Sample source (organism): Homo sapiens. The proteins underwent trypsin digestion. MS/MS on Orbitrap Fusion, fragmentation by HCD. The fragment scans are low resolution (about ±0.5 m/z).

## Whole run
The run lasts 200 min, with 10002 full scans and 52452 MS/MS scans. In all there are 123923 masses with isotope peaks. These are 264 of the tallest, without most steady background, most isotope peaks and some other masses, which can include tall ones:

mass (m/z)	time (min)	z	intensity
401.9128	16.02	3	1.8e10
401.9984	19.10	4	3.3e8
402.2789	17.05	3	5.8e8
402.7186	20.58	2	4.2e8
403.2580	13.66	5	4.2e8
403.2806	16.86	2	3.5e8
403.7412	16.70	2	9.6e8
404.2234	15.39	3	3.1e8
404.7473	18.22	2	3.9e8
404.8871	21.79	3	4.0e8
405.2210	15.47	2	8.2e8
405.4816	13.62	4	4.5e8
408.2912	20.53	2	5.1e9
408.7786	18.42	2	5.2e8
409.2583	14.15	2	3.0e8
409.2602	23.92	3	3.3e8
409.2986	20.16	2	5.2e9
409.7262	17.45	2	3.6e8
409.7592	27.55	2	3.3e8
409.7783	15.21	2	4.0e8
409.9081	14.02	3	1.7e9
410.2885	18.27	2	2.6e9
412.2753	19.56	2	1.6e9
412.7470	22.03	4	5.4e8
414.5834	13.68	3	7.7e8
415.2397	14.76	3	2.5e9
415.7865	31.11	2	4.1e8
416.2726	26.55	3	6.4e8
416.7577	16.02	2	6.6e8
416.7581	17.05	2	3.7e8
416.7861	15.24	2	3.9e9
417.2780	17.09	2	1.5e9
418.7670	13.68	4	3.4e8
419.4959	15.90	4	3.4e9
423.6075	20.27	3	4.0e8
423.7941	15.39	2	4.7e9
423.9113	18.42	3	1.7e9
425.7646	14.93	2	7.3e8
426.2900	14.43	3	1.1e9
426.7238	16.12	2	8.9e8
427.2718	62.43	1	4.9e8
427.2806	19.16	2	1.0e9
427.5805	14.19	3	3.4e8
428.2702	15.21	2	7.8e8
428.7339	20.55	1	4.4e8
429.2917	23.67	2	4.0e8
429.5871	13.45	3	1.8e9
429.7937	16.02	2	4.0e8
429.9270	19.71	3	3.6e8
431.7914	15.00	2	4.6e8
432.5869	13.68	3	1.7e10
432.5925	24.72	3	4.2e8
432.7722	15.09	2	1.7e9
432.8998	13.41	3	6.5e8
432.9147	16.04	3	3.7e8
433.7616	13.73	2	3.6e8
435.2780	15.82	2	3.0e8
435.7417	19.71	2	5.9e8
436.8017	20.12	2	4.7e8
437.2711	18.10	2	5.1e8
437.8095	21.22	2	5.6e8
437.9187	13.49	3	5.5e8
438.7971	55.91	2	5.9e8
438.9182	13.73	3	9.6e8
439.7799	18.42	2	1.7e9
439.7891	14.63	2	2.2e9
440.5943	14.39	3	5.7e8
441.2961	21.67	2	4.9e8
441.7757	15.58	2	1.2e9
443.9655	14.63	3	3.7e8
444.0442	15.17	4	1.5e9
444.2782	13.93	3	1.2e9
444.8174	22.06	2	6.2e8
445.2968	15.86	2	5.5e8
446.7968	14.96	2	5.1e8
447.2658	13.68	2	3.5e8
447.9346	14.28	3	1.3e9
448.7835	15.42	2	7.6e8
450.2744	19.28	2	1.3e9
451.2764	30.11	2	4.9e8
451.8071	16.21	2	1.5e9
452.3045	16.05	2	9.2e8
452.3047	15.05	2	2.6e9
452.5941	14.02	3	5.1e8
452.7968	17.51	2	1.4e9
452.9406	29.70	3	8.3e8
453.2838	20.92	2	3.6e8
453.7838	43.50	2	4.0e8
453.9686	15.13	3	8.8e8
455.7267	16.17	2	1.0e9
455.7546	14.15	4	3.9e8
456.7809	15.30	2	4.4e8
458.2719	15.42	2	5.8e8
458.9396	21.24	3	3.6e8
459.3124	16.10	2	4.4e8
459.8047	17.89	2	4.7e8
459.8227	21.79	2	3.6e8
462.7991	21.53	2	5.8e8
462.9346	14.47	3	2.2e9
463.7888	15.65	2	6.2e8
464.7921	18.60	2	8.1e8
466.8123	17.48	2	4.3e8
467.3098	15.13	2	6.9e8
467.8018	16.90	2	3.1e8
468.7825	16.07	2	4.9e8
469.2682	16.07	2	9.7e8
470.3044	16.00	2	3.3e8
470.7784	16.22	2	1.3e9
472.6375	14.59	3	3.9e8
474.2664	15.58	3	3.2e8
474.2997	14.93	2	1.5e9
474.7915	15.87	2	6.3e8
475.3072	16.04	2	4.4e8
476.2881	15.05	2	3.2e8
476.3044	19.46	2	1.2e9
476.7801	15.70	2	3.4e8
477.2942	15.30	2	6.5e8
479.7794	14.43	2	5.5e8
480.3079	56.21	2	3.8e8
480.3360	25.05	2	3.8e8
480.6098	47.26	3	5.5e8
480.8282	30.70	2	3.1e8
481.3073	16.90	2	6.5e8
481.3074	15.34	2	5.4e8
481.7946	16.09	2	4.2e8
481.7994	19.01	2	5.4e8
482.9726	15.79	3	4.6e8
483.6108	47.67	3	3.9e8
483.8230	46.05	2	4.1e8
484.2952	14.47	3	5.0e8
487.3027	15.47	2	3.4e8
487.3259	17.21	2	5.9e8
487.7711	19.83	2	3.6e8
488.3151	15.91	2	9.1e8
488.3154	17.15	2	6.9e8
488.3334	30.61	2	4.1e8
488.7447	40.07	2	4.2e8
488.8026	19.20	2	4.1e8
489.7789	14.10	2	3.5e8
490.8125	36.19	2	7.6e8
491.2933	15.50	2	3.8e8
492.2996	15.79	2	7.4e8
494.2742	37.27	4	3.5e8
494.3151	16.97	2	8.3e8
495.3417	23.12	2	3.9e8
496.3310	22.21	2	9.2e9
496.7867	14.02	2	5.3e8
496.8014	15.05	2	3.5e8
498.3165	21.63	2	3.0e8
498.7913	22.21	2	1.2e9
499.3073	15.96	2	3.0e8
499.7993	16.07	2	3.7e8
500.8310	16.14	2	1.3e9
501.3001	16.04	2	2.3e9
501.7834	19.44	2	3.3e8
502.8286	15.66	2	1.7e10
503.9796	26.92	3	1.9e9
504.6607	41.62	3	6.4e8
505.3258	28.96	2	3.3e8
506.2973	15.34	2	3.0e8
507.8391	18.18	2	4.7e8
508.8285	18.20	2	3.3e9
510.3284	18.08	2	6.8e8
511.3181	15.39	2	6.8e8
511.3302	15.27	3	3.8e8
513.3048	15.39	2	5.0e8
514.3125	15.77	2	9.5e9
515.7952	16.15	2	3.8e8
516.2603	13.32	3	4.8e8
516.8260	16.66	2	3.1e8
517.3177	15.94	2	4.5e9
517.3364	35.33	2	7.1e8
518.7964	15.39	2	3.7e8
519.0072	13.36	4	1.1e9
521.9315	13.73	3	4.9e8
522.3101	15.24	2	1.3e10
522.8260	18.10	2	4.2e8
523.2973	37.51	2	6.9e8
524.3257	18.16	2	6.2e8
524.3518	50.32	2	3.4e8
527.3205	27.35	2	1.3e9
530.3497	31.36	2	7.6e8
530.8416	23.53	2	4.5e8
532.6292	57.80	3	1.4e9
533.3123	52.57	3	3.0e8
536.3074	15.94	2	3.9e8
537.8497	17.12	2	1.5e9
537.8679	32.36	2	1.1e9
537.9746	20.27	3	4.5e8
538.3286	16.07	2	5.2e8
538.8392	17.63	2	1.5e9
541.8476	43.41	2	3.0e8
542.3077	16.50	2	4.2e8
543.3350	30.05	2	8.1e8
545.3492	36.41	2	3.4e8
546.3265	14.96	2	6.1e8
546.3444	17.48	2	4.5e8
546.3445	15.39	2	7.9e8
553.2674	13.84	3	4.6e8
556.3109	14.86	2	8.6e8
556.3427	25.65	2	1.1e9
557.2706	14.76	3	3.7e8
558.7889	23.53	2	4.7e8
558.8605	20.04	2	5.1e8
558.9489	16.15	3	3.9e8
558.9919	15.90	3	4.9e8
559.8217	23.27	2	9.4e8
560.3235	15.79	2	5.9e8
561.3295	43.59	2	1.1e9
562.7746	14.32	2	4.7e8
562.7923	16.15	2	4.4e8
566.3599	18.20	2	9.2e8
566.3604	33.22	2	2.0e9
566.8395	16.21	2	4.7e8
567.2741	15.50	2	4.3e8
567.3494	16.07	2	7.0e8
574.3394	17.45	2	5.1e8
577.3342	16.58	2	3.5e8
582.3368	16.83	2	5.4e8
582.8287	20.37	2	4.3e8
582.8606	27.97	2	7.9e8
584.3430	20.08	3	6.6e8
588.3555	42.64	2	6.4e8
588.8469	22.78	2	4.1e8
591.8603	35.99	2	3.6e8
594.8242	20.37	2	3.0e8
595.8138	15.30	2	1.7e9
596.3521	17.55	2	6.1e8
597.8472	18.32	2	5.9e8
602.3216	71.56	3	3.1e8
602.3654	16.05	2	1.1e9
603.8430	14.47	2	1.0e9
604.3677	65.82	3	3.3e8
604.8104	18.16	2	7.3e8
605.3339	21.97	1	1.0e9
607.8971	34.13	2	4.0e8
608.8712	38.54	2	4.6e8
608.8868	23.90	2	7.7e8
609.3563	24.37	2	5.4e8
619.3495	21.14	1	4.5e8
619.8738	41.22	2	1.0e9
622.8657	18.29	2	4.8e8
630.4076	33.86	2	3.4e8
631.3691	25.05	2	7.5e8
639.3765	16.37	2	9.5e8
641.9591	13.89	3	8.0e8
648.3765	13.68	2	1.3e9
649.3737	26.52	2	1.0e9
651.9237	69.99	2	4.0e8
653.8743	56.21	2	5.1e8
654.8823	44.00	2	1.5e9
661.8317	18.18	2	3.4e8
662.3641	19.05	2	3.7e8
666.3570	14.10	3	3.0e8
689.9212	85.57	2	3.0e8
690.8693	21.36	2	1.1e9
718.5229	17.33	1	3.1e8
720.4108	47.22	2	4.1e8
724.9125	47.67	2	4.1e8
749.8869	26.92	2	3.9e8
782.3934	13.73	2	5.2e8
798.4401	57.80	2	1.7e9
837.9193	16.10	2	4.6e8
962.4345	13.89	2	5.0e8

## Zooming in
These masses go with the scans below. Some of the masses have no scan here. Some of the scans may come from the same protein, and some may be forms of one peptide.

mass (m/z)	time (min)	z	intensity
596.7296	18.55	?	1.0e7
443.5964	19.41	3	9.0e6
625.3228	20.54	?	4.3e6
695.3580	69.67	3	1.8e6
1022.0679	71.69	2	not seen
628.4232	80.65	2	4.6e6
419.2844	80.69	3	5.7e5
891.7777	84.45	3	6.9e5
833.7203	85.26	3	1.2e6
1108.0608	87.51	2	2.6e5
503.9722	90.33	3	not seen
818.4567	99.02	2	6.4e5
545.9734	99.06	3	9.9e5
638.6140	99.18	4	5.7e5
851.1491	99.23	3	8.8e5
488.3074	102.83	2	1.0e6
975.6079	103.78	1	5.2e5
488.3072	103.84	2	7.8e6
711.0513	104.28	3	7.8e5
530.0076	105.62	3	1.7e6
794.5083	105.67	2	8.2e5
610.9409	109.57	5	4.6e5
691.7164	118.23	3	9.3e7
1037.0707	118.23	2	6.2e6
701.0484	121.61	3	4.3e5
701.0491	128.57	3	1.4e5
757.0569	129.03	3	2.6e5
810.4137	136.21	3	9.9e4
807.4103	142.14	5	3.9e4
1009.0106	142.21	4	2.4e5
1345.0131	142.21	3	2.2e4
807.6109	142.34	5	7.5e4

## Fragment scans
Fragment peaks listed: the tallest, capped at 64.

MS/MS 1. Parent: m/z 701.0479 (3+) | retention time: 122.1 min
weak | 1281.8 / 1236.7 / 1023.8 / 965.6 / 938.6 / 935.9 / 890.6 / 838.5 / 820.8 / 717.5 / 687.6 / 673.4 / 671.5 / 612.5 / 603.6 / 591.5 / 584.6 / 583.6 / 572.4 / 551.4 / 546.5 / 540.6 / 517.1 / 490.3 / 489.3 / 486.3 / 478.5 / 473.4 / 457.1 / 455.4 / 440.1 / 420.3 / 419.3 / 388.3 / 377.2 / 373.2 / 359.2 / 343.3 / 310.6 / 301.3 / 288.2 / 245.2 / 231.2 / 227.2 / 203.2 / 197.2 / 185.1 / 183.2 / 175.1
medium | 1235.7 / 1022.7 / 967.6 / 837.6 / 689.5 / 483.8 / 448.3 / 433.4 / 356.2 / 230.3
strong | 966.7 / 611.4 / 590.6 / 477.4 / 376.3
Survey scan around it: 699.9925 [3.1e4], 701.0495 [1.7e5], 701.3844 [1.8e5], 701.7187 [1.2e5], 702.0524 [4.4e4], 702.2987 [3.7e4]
Annotation: b1 301.3, y1 376.3, y1 isotope 377.2, a2 420.3, b2 448.3, y2 477.4, y2 isotope 478.5, b6^2+ 483.8, b7^2+ 540.6, y3-H2O 572.4, a3 583.6, y3 590.6, y3 isotope 591.5, b3 611.4, b3 isotope 612.5, y4-H2O 671.5, y4 689.5, y5 820.8, b5 837.6, b5 isotope 838.5, y6 935.9, a6 938.6, b6 966.7, b6 isotope 967.6, y7 1022.7, y7 isotope 1023.8, b9 1281.8
Top candidate: [TMT6plex]-AFYPEEISS[Formyl]MVLTK[TMT6plex] (confidence 60%) or [TMT6plex]-AFYPEEIS[Formyl]SMVLTK[TMT6plex] (confidence 25%)

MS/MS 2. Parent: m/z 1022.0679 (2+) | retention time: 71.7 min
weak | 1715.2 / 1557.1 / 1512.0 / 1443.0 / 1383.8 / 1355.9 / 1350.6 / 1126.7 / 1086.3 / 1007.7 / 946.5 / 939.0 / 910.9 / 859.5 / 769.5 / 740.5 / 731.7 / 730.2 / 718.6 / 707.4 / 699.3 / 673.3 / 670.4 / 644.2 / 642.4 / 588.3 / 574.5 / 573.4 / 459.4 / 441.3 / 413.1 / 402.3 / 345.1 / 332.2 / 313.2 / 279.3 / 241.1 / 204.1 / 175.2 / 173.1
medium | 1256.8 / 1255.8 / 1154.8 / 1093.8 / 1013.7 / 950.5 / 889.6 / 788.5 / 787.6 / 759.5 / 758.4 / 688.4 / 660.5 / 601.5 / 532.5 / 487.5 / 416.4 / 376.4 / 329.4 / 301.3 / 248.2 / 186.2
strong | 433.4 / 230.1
Annotation: a1 301.3, b1 329.4, y1 376.4, b2 416.4, y2 433.4, a3 459.4, b3 487.5, y3 532.5, a4 573.4, b4 601.5, y4-H2O 642.4, y4 660.5, b5-H2O 670.4, b5 688.4, y5 731.7, a6 759.5, b6-H2O 769.5, b6 787.6, y7 889.6, b8 1007.7, y9 1093.8, a9 1126.7, b9 1154.8, b10 1255.8, y10 1256.8, y11 1355.9, b12 1383.8, y12 1443.0, b13 1512.0, y13 1557.1
Top candidate: [TMT6plex]-VSANSVYGFTGAQVGK[TMT6plex] (confidence 99%)

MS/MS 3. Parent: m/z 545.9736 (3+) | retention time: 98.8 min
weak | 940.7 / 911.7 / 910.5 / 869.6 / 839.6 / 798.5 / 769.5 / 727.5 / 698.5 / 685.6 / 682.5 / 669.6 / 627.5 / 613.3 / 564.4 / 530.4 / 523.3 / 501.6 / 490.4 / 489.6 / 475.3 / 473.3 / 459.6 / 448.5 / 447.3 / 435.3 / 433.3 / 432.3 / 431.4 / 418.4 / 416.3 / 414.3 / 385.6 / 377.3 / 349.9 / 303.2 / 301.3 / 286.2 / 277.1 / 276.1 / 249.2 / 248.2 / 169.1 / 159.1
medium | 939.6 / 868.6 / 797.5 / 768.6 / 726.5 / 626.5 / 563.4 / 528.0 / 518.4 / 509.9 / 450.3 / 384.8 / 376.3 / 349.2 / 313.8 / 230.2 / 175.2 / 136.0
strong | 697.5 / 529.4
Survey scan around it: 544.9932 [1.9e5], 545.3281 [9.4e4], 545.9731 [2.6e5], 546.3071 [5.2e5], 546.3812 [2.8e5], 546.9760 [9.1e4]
Annotation: immonium Y 136.0, y1 175.2, y2-NH3 286.2, b1 301.3, y2 303.2, b4^2+ 313.8, b6^2+ 384.8, b2 414.3, y3-H2O 432.3, y3-NH3 433.3, y3 450.3, b3 529.4, b3 isotope 530.4, y4 563.4, y4 isotope 564.4, b4 626.5, b4 isotope 627.5, b5 697.5, b5 isotope 698.5, y5 726.5, y5 isotope 727.5, b6 768.6, b6 isotope 769.5, y6 797.5, y6 isotope 798.5, b7 839.6, y7 868.6, y7 isotope 869.6, b8 910.5, b8 isotope 911.7, y8 939.6, y8 isotope 940.7
Top candidate: [TMT6plex]-ALDPAAAAYLFQR (confidence 99%)

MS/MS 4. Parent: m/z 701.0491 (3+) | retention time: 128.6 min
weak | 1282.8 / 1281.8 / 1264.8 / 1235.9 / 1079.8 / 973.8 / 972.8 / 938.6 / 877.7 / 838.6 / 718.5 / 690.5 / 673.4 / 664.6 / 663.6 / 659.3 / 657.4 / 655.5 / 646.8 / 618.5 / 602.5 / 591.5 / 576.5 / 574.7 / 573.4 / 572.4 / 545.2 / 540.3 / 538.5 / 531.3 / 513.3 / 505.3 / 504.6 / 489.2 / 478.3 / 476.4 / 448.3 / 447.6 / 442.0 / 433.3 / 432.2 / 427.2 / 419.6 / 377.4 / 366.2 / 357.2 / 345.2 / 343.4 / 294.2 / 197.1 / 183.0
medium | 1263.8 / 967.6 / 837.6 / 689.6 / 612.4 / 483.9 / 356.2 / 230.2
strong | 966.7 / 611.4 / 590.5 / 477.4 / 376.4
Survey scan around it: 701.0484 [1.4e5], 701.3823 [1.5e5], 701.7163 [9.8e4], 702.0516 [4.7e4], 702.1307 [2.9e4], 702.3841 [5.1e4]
Annotation: y1 376.4, y1 isotope 377.4, b2 448.3, y2 477.4, y2 isotope 478.3, b6^2+ 483.9, b7^2+ 540.3, y3-H2O 572.4, y3 590.5, y3 isotope 591.5, b3 611.4, b3 isotope 612.4, y4 689.6, b5 837.6, b5 isotope 838.6, a6 938.6, b6 966.7, b6 isotope 967.6, b7 1079.8, b9-H2O 1263.8, b9 1281.8, b9 isotope 1282.8
Top candidate: [TMT6plex]-AFYPEEISS[Formyl]MVLTK[TMT6plex] (confidence 45%) or [TMT6plex]-AFYPEEIS[Formyl]SMVLTK[TMT6plex] (confidence 40%)

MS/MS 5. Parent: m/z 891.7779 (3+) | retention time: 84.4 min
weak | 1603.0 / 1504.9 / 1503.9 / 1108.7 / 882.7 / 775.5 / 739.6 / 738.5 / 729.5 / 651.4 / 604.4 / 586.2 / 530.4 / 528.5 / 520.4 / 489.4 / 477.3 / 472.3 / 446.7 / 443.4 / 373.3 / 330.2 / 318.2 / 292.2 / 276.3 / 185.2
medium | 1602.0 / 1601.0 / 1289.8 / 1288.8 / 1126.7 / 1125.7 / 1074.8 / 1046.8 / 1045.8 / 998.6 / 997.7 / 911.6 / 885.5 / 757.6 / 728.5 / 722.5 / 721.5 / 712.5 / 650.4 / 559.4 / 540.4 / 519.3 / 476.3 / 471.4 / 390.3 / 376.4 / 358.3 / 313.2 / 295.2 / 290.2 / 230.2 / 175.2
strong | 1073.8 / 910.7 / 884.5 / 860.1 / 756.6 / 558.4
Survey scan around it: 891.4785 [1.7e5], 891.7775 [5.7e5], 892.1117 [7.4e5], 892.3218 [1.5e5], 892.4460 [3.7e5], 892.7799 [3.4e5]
Annotation: y1 175.2, y2 276.3, b1 358.3, y3-NH3 373.3, y3 390.3, b2 471.4, b2 isotope 472.3, y4 519.3, y4 isotope 520.4, a3 530.4, b3-H2O 540.4, b3 558.4, b3 isotope 559.4, b9^2+ 586.2, y5 650.4, y5 isotope 651.4, y6 721.5, y6 isotope 722.5, b5-H2O 738.5, b5 756.6, b5 isotope 757.6, y14^2+ 882.7, y7 884.5, y7 isotope 885.5, b7 910.7, b7 isotope 911.6, y8 997.7, y8 isotope 998.6, a8 1045.8, b8 1073.8, b8 isotope 1074.8, y9-NH3 1108.7, y9 1125.7, y9 isotope 1126.7, y10 1288.8, y10 isotope 1289.8, y12 1503.9, y12 isotope 1504.9, y13 1601.0, y13 isotope 1602.0
Top candidate: [TMT6plex]-QLSPTPGYPSQYQLYAMENTR (confidence 99%)

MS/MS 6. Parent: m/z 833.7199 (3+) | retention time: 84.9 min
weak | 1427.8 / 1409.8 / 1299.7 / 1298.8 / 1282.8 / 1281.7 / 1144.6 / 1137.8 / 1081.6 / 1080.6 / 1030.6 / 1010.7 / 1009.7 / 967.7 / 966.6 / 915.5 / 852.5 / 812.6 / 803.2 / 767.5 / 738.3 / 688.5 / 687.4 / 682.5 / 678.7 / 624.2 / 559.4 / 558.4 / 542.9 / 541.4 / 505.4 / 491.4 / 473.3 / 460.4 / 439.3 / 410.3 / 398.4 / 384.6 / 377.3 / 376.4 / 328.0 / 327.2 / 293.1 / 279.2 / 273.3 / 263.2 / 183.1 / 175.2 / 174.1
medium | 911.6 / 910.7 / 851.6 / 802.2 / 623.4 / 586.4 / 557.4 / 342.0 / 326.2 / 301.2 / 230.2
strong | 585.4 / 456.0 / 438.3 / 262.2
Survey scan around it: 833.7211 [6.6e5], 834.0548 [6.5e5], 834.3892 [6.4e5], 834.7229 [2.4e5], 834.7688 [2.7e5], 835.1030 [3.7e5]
Annotation: y1 175.2, y2 262.2, a1 273.3, b1 301.2, b4^2+ 342.0, y3 377.3, b5^2+ 398.4, a2 410.3, b2 438.3, b2 isotope 439.3, b6^2+ 456.0, b7^2+ 505.4, a3 557.4, b3 585.4, b3 isotope 586.4, b9^2+ 678.7, b4 682.5, y5 687.4, y5 isotope 688.5, a5 767.5, b6 910.7, b6 isotope 911.6, y7 915.5, b7 1009.7, b7 isotope 1010.7, y8 1030.6, b8 1137.8, y9 1144.6
Top candidate: [TMT6plex]-AHFPLDVQW[Dioxidation]NDLDYM[Oxidation]DSR (confidence 90%)

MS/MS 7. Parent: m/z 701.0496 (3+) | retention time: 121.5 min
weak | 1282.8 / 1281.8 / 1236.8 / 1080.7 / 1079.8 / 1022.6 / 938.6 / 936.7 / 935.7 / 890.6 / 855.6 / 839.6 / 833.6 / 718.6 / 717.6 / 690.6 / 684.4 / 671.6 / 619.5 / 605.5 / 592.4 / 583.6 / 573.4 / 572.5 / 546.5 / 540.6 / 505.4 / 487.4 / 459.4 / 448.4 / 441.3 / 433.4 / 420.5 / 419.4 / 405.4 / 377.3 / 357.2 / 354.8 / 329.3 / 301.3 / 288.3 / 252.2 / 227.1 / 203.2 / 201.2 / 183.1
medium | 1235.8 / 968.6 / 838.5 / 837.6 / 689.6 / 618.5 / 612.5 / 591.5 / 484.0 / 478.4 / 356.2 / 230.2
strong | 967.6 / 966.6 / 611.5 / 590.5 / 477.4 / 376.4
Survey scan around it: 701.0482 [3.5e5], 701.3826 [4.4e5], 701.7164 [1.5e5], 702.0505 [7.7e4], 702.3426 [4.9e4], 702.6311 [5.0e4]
Annotation: b1 301.3, b4^2+ 354.8, y1 376.4, y1 isotope 377.3, b5^2+ 419.4, b2 448.4, y2-H2O 459.4, y2 477.4, y2 isotope 478.4, b6^2+ 484.0, b7^2+ 540.6, y3-H2O 572.5, y3-H2O isotope 573.4, y3 590.5, y3 isotope 591.5, b3 611.5, b3 isotope 612.5, y4-H2O 671.6, y4 689.6, y4 isotope 690.6, b5 837.6, b5 isotope 838.5, y6 935.7, a6 938.6, b6 966.6, b6 isotope 967.6, y7 1022.6, b7 1079.8, b7 isotope 1080.7, b9 1281.8
Top candidate: [TMT6plex]-AFYPEEISS[Formyl]MVLTK[TMT6plex] (confidence 75%) or [TMT6plex]-AFYPEEIS[Formyl]SMVLTK[TMT6plex] (confidence 15%)

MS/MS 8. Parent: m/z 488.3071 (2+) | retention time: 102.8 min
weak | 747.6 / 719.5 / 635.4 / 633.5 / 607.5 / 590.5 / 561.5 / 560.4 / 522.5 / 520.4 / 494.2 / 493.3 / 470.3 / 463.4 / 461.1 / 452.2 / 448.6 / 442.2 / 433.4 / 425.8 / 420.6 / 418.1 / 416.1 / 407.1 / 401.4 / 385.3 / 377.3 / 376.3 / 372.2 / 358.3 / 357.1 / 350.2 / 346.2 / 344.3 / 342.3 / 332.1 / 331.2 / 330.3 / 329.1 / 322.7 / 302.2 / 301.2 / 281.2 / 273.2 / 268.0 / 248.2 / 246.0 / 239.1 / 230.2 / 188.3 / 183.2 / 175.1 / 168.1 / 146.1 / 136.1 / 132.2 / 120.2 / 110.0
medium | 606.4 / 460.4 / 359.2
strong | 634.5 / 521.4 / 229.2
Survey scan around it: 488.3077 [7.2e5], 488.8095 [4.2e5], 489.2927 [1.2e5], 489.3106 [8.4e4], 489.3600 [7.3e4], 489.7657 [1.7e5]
Annotation: immonium Y 136.1, y2 229.2, b1 301.2, b2 358.3, a3 493.3, b3 521.4, b3 isotope 522.5, a4 606.4, b4 634.5, b4 isotope 635.4, a5 719.5, b5 747.6
Top candidate: [TMT6plex]-AGYIIPL (confidence 95%)

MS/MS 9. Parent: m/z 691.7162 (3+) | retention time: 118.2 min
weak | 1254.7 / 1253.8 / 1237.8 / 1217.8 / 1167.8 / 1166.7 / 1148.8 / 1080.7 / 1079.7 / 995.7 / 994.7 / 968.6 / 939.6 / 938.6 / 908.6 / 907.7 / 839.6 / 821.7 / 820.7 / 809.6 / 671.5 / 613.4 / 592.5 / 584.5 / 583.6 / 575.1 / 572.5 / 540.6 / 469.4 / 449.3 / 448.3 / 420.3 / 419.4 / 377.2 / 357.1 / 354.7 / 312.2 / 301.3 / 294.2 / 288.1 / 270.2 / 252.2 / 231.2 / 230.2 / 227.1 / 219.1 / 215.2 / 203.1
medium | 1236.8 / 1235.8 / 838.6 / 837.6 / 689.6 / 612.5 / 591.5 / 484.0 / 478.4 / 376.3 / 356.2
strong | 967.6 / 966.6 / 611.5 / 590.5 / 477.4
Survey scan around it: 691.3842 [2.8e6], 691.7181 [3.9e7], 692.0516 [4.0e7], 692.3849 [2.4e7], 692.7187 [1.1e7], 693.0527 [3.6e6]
Annotation: b1 301.3, y1 376.3, y1 isotope 377.2, b5^2+ 419.4, b2 448.3, b2 isotope 449.3, y2 477.4, y2 isotope 478.4, b6^2+ 484.0, b7^2+ 540.6, y3-H2O 572.5, b8-H2O^2+ 575.1, y3 590.5, y3 isotope 591.5, b3 611.5, b3 isotope 612.5, y4-H2O 671.5, y4 689.6, a5 809.6, y5 820.7, y5 isotope 821.7, b5 837.6, b5 isotope 838.6, y6 907.7, y6 isotope 908.6, a6 938.6, b6 966.6, b6 isotope 967.6, y7 994.7, y7 isotope 995.7, b7 1079.7, b7 isotope 1080.7, b8-H2O 1148.8, b8 1166.7, b8 isotope 1167.8, b9-H2O 1235.8, b9 1253.8, b9 isotope 1254.7
Top candidate: [TMT6plex]-AFYPEEISSMVLTK[TMT6plex] (confidence 99%)

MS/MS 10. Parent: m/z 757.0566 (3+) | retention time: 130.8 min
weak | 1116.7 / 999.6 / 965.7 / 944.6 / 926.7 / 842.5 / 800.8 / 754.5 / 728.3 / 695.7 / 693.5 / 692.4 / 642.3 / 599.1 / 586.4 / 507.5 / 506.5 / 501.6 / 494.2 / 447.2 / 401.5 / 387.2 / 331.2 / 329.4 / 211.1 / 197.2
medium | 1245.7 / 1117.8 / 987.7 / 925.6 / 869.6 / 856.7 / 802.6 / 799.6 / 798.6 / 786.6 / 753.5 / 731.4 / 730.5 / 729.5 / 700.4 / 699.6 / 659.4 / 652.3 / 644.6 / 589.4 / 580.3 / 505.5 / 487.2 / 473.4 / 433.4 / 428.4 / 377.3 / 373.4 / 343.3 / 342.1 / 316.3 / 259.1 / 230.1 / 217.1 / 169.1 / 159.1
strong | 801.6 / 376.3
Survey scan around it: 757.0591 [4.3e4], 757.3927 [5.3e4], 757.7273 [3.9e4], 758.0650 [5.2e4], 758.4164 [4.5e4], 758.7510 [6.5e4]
Annotation: immonium W 159.1, y1 376.3, y1 isotope 377.3, y2 505.5, y2 isotope 506.5, b4 659.4, b11-H2O^2+ 692.4, b5 730.5, y4 753.5, y4 isotope 754.5, b6 801.6, b6 isotope 802.6, y6 925.6, y6 isotope 926.7, b7 987.7, b8 1116.7, b9 1245.7
Top candidate: [TMT6plex]-PNFAAAWEEVGDTFEK[TMT6plex] (confidence 99%)

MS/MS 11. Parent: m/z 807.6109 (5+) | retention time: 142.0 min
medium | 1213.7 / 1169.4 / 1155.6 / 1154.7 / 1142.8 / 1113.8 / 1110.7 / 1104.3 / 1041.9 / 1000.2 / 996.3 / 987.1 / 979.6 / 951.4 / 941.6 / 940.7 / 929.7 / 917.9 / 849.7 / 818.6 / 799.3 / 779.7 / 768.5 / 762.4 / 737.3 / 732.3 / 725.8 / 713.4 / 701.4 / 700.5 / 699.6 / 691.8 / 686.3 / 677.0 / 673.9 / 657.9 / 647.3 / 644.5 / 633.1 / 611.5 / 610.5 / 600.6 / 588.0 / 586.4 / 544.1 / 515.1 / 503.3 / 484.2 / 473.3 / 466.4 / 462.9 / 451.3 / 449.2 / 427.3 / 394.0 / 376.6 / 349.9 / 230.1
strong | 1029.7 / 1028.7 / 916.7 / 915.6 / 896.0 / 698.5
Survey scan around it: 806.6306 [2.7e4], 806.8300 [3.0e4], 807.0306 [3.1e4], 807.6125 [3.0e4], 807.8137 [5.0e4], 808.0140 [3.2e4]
Annotation: y7^2+ 349.9, y5 473.3, b3 586.4, y7 698.5, y7 isotope 699.6, b5-H2O 768.5, b6 915.6, y9 940.7, b7 1028.7, b7 isotope 1029.7, y10 1041.9, b20-H2O^2+ or a8 1113.8, y11 1154.7
Top candidate: [TMT6plex]-LQDISELLATGAGLSESEAEPDGDHNITELPQAVAGR picked at isotope +1 (confidence 55%) or [TMT6plex]-LQDISELLATGAGLSESEAEPDGDHN[Deamidated]ITELPQAVAGR (confidence 30%)

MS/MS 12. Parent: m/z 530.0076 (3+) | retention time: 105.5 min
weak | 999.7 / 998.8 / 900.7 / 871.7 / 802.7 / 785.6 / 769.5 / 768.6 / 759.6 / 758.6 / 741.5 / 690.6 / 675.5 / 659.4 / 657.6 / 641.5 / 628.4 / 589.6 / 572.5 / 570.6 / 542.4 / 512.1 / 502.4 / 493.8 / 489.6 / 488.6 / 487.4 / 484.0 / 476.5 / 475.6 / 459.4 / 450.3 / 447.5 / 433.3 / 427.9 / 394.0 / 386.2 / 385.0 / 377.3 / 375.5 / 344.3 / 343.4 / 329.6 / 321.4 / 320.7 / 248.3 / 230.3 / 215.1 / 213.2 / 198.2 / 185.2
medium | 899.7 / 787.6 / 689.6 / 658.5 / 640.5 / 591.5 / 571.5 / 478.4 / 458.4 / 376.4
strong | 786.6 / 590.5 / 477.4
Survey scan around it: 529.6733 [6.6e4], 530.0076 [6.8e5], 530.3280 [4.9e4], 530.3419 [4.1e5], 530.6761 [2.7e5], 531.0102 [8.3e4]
Annotation: b1 343.4, y1 376.4, y1 isotope 377.3, b5-H2O^2+ 385.0, b6^2+ 450.3, b2 458.4, b2 isotope 459.4, y2 477.4, y2 isotope 478.4, b3 571.5, y3 590.5, y3 isotope 591.5, b4-H2O 640.5, b4-H2O isotope 641.5, b4 658.5, b4 isotope 659.4, y4 689.6, y4 isotope 690.6, b5-H2O 768.6, y5-NH3 785.6, b5 786.6, b5 isotope 787.6, y5 802.7, b6 899.7, b6 isotope 900.7, b7 998.8
Top candidate: [TMT6plex]-IDISQLVITK[TMT6plex] (confidence 99%)

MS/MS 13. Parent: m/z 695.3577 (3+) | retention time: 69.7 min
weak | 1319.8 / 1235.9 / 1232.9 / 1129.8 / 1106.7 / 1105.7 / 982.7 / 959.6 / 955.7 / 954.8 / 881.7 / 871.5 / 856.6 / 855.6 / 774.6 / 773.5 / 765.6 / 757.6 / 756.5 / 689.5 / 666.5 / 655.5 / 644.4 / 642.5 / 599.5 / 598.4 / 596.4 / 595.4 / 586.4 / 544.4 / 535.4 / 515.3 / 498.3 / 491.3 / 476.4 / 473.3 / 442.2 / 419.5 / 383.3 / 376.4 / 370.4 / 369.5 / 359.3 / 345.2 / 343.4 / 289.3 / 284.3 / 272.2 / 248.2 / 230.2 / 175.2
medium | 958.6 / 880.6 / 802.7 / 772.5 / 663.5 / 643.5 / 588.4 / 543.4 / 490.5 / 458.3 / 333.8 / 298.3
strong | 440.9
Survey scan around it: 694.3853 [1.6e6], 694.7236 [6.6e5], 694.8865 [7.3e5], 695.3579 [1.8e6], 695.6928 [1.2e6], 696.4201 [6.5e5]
Annotation: y1 175.2, y2-NH3 272.2, y2 289.3, b3^2+ 298.3, b4^2+ 333.8, b1 345.2, b5^2+ 383.3, b6^2+ 440.9, b2 458.3, b7^2+ 490.5, y4-NH3 498.3, y4 515.3, y15^3+ 543.4, y5 586.4, b3 595.4, b3 isotope 596.4, b9-H2O^2+ 598.4, y6 643.5, y6 isotope 644.4, b4 666.5, precursor-H2O^3+ 689.5, b5 765.6, y7 772.5, y7 isotope 773.5, y8 871.5, b6 880.6, b6 isotope 881.7, b16^2+ 955.7, y9 958.6, y9 isotope 959.6, y10 1105.7, y10 isotope 1106.7, y12 1319.8
Top candidate: [TMT6plex]-DLHAVDVFSVEGAPENR (confidence 99%)

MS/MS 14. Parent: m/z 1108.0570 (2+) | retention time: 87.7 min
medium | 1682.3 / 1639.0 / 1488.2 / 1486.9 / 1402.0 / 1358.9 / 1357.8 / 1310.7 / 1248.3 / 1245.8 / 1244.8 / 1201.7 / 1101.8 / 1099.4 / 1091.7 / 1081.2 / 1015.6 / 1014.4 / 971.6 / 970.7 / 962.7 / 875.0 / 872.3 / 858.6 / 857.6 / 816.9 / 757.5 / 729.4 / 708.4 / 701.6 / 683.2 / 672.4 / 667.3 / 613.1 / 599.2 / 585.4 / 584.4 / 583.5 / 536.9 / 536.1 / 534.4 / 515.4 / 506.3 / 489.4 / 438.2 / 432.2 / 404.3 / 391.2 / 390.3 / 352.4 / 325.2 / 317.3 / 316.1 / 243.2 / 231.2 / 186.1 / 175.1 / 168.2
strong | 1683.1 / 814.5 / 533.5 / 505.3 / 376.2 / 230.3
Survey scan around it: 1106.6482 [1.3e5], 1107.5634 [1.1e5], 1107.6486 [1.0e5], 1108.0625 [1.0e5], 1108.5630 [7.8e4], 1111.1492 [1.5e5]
Annotation: y1 175.1, b1 317.3, a2 376.2, b2 404.3, a3 505.3, b3-H2O 515.4, b3 533.5, b3 isotope 534.4, y4 584.4, b5 729.4, y6 814.5, b6 858.6, b7 971.6, precursor-H2O^2+ 1099.4, b9 1201.7, y10 or a10 1244.8, y11 1357.8, y11 isotope 1358.9, y12 1486.9, y14 1683.1
Top candidate: [TMT6plex]-SSEPVQ[Deamidated]LTEAETEYFVR (confidence 95%)

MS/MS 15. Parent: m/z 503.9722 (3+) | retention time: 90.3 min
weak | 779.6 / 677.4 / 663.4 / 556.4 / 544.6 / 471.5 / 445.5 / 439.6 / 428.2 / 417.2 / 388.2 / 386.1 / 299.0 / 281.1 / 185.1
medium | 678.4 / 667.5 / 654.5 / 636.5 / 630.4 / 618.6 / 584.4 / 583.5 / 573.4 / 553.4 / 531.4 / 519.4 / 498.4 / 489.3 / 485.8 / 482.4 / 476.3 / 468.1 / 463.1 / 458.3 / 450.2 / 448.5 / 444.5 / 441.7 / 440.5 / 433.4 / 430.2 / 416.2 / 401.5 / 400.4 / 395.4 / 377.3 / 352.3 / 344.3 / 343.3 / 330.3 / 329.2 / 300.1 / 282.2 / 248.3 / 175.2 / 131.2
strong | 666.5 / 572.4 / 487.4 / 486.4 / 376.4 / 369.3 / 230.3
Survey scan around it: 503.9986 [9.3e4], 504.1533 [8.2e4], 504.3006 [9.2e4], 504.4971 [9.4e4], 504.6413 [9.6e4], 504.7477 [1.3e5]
Annotation: y1 175.2, b1 343.3, y3-NH3 352.3, y3 369.3, y4 482.4, b3 553.4, y5 583.5, b4 654.5
Top candidate: [TMT6plex]-LPITC[Carbamidomethyl]LTIPPR (confidence 99%)

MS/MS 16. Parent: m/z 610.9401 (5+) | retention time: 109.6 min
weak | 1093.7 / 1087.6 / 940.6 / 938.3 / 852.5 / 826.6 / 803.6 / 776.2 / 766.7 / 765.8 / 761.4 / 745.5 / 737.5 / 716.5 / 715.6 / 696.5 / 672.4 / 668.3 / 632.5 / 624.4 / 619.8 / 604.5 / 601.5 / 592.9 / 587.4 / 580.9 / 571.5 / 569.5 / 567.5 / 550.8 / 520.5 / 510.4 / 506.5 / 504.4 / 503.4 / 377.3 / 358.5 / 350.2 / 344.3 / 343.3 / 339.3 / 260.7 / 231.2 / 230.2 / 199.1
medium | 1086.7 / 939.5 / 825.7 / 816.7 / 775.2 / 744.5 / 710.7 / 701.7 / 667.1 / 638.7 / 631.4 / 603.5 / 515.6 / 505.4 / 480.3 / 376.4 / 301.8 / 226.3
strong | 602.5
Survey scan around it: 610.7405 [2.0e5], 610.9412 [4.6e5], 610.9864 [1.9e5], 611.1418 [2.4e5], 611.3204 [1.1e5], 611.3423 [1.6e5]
Annotation: y3^2+ 301.8, y1 376.4, y1 isotope 377.3, y2 505.4, y2 isotope 506.5, b5^2+ 515.6, b6^2+ 580.9, b1 587.4, y3 602.5, y3 isotope 603.5, b7^2+ 638.7, b8^2+ 667.1, b9^2+ 710.7, y4 715.6, b10^2+ 775.2, b11^2+ 825.7, b13^2+ 938.3
Top candidate: [TMT6plex]-K[TMT6plex]IEEAMDGSETPQLFTVLPEK[TMT6plex] picked at isotope +1 (confidence 85%) or [TMT6plex]-K[TMT6plex]IEEAMDGSETPQ[Deamidated]LFTVLPEK[TMT6plex] (confidence 5%)

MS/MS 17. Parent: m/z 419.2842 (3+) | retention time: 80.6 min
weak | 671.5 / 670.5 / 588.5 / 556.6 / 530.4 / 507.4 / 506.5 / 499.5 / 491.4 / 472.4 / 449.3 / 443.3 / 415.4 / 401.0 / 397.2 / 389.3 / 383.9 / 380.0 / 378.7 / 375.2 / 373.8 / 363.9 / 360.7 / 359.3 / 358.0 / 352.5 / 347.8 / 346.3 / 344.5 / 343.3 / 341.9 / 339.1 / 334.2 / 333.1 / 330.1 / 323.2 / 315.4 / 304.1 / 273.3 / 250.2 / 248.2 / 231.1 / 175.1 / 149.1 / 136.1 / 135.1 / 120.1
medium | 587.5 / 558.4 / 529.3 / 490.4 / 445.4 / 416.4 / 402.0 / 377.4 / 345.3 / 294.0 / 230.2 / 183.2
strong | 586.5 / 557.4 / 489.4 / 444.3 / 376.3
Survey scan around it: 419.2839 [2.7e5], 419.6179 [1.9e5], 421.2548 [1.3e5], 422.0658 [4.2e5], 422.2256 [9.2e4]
Annotation: y3^2+ 294.0, b1 345.3, y1-NH3 359.3, y1 376.3, y1 isotope 377.4, a2 416.4, b2 444.3, b2 isotope 445.4, y2-NH3 472.4, y2 489.4, y2 isotope 490.4, b3 557.4, b3 isotope 558.4, y3 586.5, y3 isotope 587.5, b4 670.5, b4 isotope 671.5
Top candidate: [TMT6plex]-DVLLPLK[TMT6plex] (confidence 98%)

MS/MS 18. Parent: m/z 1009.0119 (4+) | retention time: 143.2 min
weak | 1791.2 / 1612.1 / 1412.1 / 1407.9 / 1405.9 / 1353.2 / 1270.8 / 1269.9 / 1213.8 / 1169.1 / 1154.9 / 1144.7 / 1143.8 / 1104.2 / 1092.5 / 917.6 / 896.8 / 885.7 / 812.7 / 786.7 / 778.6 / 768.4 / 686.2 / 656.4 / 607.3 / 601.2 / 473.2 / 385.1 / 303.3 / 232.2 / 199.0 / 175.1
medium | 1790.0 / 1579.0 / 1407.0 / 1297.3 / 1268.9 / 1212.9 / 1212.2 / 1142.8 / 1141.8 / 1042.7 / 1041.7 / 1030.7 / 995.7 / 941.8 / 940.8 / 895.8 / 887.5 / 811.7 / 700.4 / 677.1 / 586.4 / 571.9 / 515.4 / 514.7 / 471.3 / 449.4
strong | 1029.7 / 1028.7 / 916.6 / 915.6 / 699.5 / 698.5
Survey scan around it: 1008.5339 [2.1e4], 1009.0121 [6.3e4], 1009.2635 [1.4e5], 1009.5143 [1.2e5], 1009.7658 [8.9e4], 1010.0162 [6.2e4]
Annotation: y1 175.1, y2 232.2, y3 303.3, b3 586.4, b11^2+ 686.2, y7 698.5, b5 786.7, y8 811.7, y8 isotope 812.7, y17^2+ 895.8, b6 915.6, b6 isotope 916.6, y19^2+ 995.7, b7 1028.7, y10 1041.7, y10 isotope 1042.7, b8 1141.8, y11 1154.9, b9 1212.9, b9 isotope 1213.8, y12 1268.9, y12 isotope 1269.9, y13 1405.9, b14 or b29^2+ 1612.1, y17 1790.0, y17 isotope 1791.2
Top candidate: [TMT6plex]-LQDISELLATGAGLSESEAEPDGDHNITELPQAVAGR (confidence 99%)

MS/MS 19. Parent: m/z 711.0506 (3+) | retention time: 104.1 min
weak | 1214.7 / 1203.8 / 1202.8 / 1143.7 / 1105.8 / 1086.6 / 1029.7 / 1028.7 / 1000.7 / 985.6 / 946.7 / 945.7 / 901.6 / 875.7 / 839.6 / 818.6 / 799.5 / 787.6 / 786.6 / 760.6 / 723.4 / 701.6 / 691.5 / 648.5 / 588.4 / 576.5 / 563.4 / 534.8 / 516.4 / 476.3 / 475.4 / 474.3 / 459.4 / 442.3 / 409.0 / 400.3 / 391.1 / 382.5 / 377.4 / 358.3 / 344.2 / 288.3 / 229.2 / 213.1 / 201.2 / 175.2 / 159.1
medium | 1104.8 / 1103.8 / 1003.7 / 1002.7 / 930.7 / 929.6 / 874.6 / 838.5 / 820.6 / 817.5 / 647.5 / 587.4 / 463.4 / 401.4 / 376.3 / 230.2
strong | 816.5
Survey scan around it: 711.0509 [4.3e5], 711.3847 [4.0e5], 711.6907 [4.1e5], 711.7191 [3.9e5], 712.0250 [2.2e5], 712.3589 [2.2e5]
Annotation: y1 175.2, y2 288.3, b1 358.3, y3 401.4, b5^2+ 409.0, b2-NH3 442.3, b2 459.4, y4 516.4, b3 587.4, b3 isotope 588.4, y5 647.5, b4 701.6, y6 760.6, b5 816.5, b5 isotope 817.5, y7 874.6, y7 isotope 875.7, a6 901.6, b6 929.6, b6 isotope 930.7, y8 945.7, y8 isotope 946.7, a7 1000.7, y9 1002.7, y9 isotope 1003.7, b7 1028.7, b7 isotope 1029.7, y10-NH3 1086.6, y10 1103.8, y10 isotope 1104.8, y11 1202.8, y11 isotope 1203.8
Top candidate: [TMT6plex]-QTQNDLVTGANLMDIIR (confidence 99%)

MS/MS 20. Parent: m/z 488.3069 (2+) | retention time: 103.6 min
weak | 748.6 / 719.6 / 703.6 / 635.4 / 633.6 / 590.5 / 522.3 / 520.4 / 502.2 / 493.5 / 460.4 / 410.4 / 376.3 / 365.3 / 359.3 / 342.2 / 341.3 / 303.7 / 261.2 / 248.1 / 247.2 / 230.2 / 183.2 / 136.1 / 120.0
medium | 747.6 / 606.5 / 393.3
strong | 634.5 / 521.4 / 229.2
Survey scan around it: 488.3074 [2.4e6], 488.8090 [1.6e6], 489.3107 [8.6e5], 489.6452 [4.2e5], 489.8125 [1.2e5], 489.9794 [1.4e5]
Same precursor as scan 8. The peaks in common include that scan's b3, b4, b5 and y2.
Annotation: y2 229.2, a3 493.5, b3 521.4, b3 isotope 522.3, a4 606.5, b4 634.5, b4 isotope 635.4, a5 719.6, b5 747.6, b5 isotope 748.6
Top candidate: [TMT6plex]-AGYIIPL (confidence 85%)

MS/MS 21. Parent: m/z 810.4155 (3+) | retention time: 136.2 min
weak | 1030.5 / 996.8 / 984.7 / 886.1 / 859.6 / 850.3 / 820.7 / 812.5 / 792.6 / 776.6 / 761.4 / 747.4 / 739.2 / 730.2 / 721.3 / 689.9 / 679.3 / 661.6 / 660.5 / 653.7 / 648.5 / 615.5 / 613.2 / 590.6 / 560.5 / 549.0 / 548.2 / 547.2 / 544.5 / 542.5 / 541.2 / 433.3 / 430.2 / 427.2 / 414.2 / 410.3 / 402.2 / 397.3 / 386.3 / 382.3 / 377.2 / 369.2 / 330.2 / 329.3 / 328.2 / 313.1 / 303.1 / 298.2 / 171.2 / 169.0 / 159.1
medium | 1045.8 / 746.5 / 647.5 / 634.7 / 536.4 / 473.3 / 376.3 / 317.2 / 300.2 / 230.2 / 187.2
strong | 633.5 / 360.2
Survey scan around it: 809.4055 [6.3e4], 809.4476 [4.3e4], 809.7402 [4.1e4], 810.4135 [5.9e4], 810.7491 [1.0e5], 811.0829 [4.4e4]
Annotation: b2 303.1, y3^2+ 317.2, b3 360.2, y1 376.3, y1 isotope 377.2, b4 473.3, y2 536.4, y3 633.5, y3 isotope 634.7, b14^2+ 721.3, y4 746.5, y4 isotope 747.4, y14^2+ 850.3, y5 859.6, y7 1045.8
Top candidate: [Acetyl]-MEGLEENGGVVQVGELLPC[Carbamidomethyl]K[TMT6plex] (confidence 99%)

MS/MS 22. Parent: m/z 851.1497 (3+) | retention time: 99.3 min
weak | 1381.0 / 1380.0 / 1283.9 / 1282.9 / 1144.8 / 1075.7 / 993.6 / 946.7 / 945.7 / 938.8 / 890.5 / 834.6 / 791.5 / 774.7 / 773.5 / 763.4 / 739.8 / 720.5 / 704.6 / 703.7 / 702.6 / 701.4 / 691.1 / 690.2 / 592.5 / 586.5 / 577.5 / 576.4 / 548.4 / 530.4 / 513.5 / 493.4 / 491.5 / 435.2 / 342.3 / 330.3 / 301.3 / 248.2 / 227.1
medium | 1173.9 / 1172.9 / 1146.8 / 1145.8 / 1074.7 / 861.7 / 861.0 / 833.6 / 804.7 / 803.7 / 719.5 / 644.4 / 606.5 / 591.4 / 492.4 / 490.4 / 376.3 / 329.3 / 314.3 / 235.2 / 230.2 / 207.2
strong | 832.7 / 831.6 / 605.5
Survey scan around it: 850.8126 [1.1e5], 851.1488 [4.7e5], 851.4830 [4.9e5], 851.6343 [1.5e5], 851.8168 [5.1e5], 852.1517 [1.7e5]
Annotation: a1 301.3, b1 329.3, y1 376.3, y2 490.4, y2 isotope 491.5, b2 492.4, b2 isotope 493.4, b7^2+ 513.5, a3 577.5, y3 591.4, y3 isotope 592.5, b3 605.5, b3 isotope 606.5, y4-H2O 701.4, b4 702.6, y4 719.5, y4 isotope 720.5, b11^2+ 739.8, y12-H2O^2+ or b12^2+ 803.7, b5 831.6, y6 945.7, y6 isotope 946.7, y7 1074.7, y7 isotope 1075.7, y8 1145.8, y8 isotope 1146.8, b8 1172.9, b8 isotope 1173.9, y9 1282.9, y9 isotope 1283.9
Top candidate: [TMT6plex]-VYLPEPPFPHAELIQTNK[TMT6plex] (confidence 99%)

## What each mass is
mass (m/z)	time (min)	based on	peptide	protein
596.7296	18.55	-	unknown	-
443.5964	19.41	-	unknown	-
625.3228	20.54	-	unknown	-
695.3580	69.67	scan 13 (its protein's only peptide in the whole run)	[TMT6plex]-DLHAVDVFSVEGAPENR	ZNF618 (rests on one peptide)
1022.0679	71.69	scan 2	[TMT6plex]-VSANSVYGFTGAQVGK[TMT6plex]	POLD1
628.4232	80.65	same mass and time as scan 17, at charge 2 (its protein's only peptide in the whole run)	[TMT6plex]-DVLLPLK[TMT6plex]	UBE2J1 (rests on one peptide)
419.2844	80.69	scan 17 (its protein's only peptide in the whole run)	[TMT6plex]-DVLLPLK[TMT6plex]	UBE2J1 (rests on one peptide)
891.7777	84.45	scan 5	[TMT6plex]-QLSPTPGYPSQYQLYAMENTR	NCOR1
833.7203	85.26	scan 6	[TMT6plex]-AHFPLDVQW[Dioxidation]NDLDYM[Oxidation]DSR	GAA
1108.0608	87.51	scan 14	[TMT6plex]-SSEPVQ[Deamidated]LTEAETEYFVR	COPG2
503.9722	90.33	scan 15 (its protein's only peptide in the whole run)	[TMT6plex]-LPITC[Carbamidomethyl]LTIPPR	PLK1 (rests on one peptide)
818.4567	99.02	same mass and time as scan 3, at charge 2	[TMT6plex]-ALDPAAAAYLFQR	NCOR1
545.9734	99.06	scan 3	[TMT6plex]-ALDPAAAAYLFQR	NCOR1
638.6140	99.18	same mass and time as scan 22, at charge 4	[TMT6plex]-VYLPEPPFPHAELIQTNK[TMT6plex]	INTS9
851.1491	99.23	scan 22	[TMT6plex]-VYLPEPPFPHAELIQTNK[TMT6plex]	INTS9
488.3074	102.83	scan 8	[TMT6plex]-AGYIIPL	GAA
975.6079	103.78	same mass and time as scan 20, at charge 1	[TMT6plex]-AGYIIPL	GAA
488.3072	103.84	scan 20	[TMT6plex]-AGYIIPL	GAA
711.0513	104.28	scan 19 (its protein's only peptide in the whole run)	[TMT6plex]-QTQNDLVTGANLMDIIR	DDX59 (rests on one peptide)
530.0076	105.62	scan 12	[TMT6plex]-IDISQLVITK[TMT6plex]	POLD1
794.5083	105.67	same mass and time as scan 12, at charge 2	[TMT6plex]-IDISQLVITK[TMT6plex]	POLD1
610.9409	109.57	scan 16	[TMT6plex]-K[TMT6plex]IEEAMDGSETPQLFTVLPEK[TMT6plex] picked at isotope +1	SF3B2
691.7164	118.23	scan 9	[TMT6plex]-AFYPEEISSMVLTK[TMT6plex]	HSPA1A (or a close relative)
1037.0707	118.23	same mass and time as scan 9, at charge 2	[TMT6plex]-AFYPEEISSMVLTK[TMT6plex]	HSPA1A (or a close relative)
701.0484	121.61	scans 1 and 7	[TMT6plex]-AFYPEEISS[Formyl]MVLTK[TMT6plex] (site uncertain)	HSPA1A (or a close relative)
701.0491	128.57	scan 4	[TMT6plex]-AFYPEEISS[Formyl]MVLTK[TMT6plex] (site uncertain)	HSPA1A (or a close relative)
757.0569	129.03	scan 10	[TMT6plex]-PNFAAAWEEVGDTFEK[TMT6plex]	COPG2
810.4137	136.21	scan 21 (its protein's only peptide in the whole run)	[Acetyl]-MEGLEENGGVVQVGELLPC[Carbamidomethyl]K[TMT6plex]	ZC2HC1A (rests on one peptide)
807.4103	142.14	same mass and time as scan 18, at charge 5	[TMT6plex]-LQDISELLATGAGLSESEAEPDGDHNITELPQAVAGR	PPAN
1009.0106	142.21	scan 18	[TMT6plex]-LQDISELLATGAGLSESEAEPDGDHNITELPQAVAGR	PPAN
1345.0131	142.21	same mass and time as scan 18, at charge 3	[TMT6plex]-LQDISELLATGAGLSESEAEPDGDHNITELPQAVAGR	PPAN
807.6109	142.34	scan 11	[TMT6plex]-LQDISELLATGAGLSESEAEPDGDHNITELPQAVAGR picked at isotope +1 (uncertain)	PPAN

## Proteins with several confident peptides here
- Scans 2 and 12: 2 peptides of DNA polymerase delta catalytic subunit (POLD1, P28340). These scans cover residues 695-710 and 876-885 of its 1107 residues.
- Scans 3 and 5: 2 peptides of Nuclear receptor corepressor 1 (NCOR1, O75376). These scans cover residues 1577-1610 of its 2440 residues.
- Scans 6, 8 and 20: 2 peptides of Lysosomal alpha-glucosidase (GAA, P10253). These scans cover residues 394-411 and 820-826 of its 952 residues.
- Scans 10 and 14: 2 peptides of Coatomer subunit gamma-2 (COPG2, Q9UBF2). These scans cover residues 630-646 and 767-782 of its 871 residues.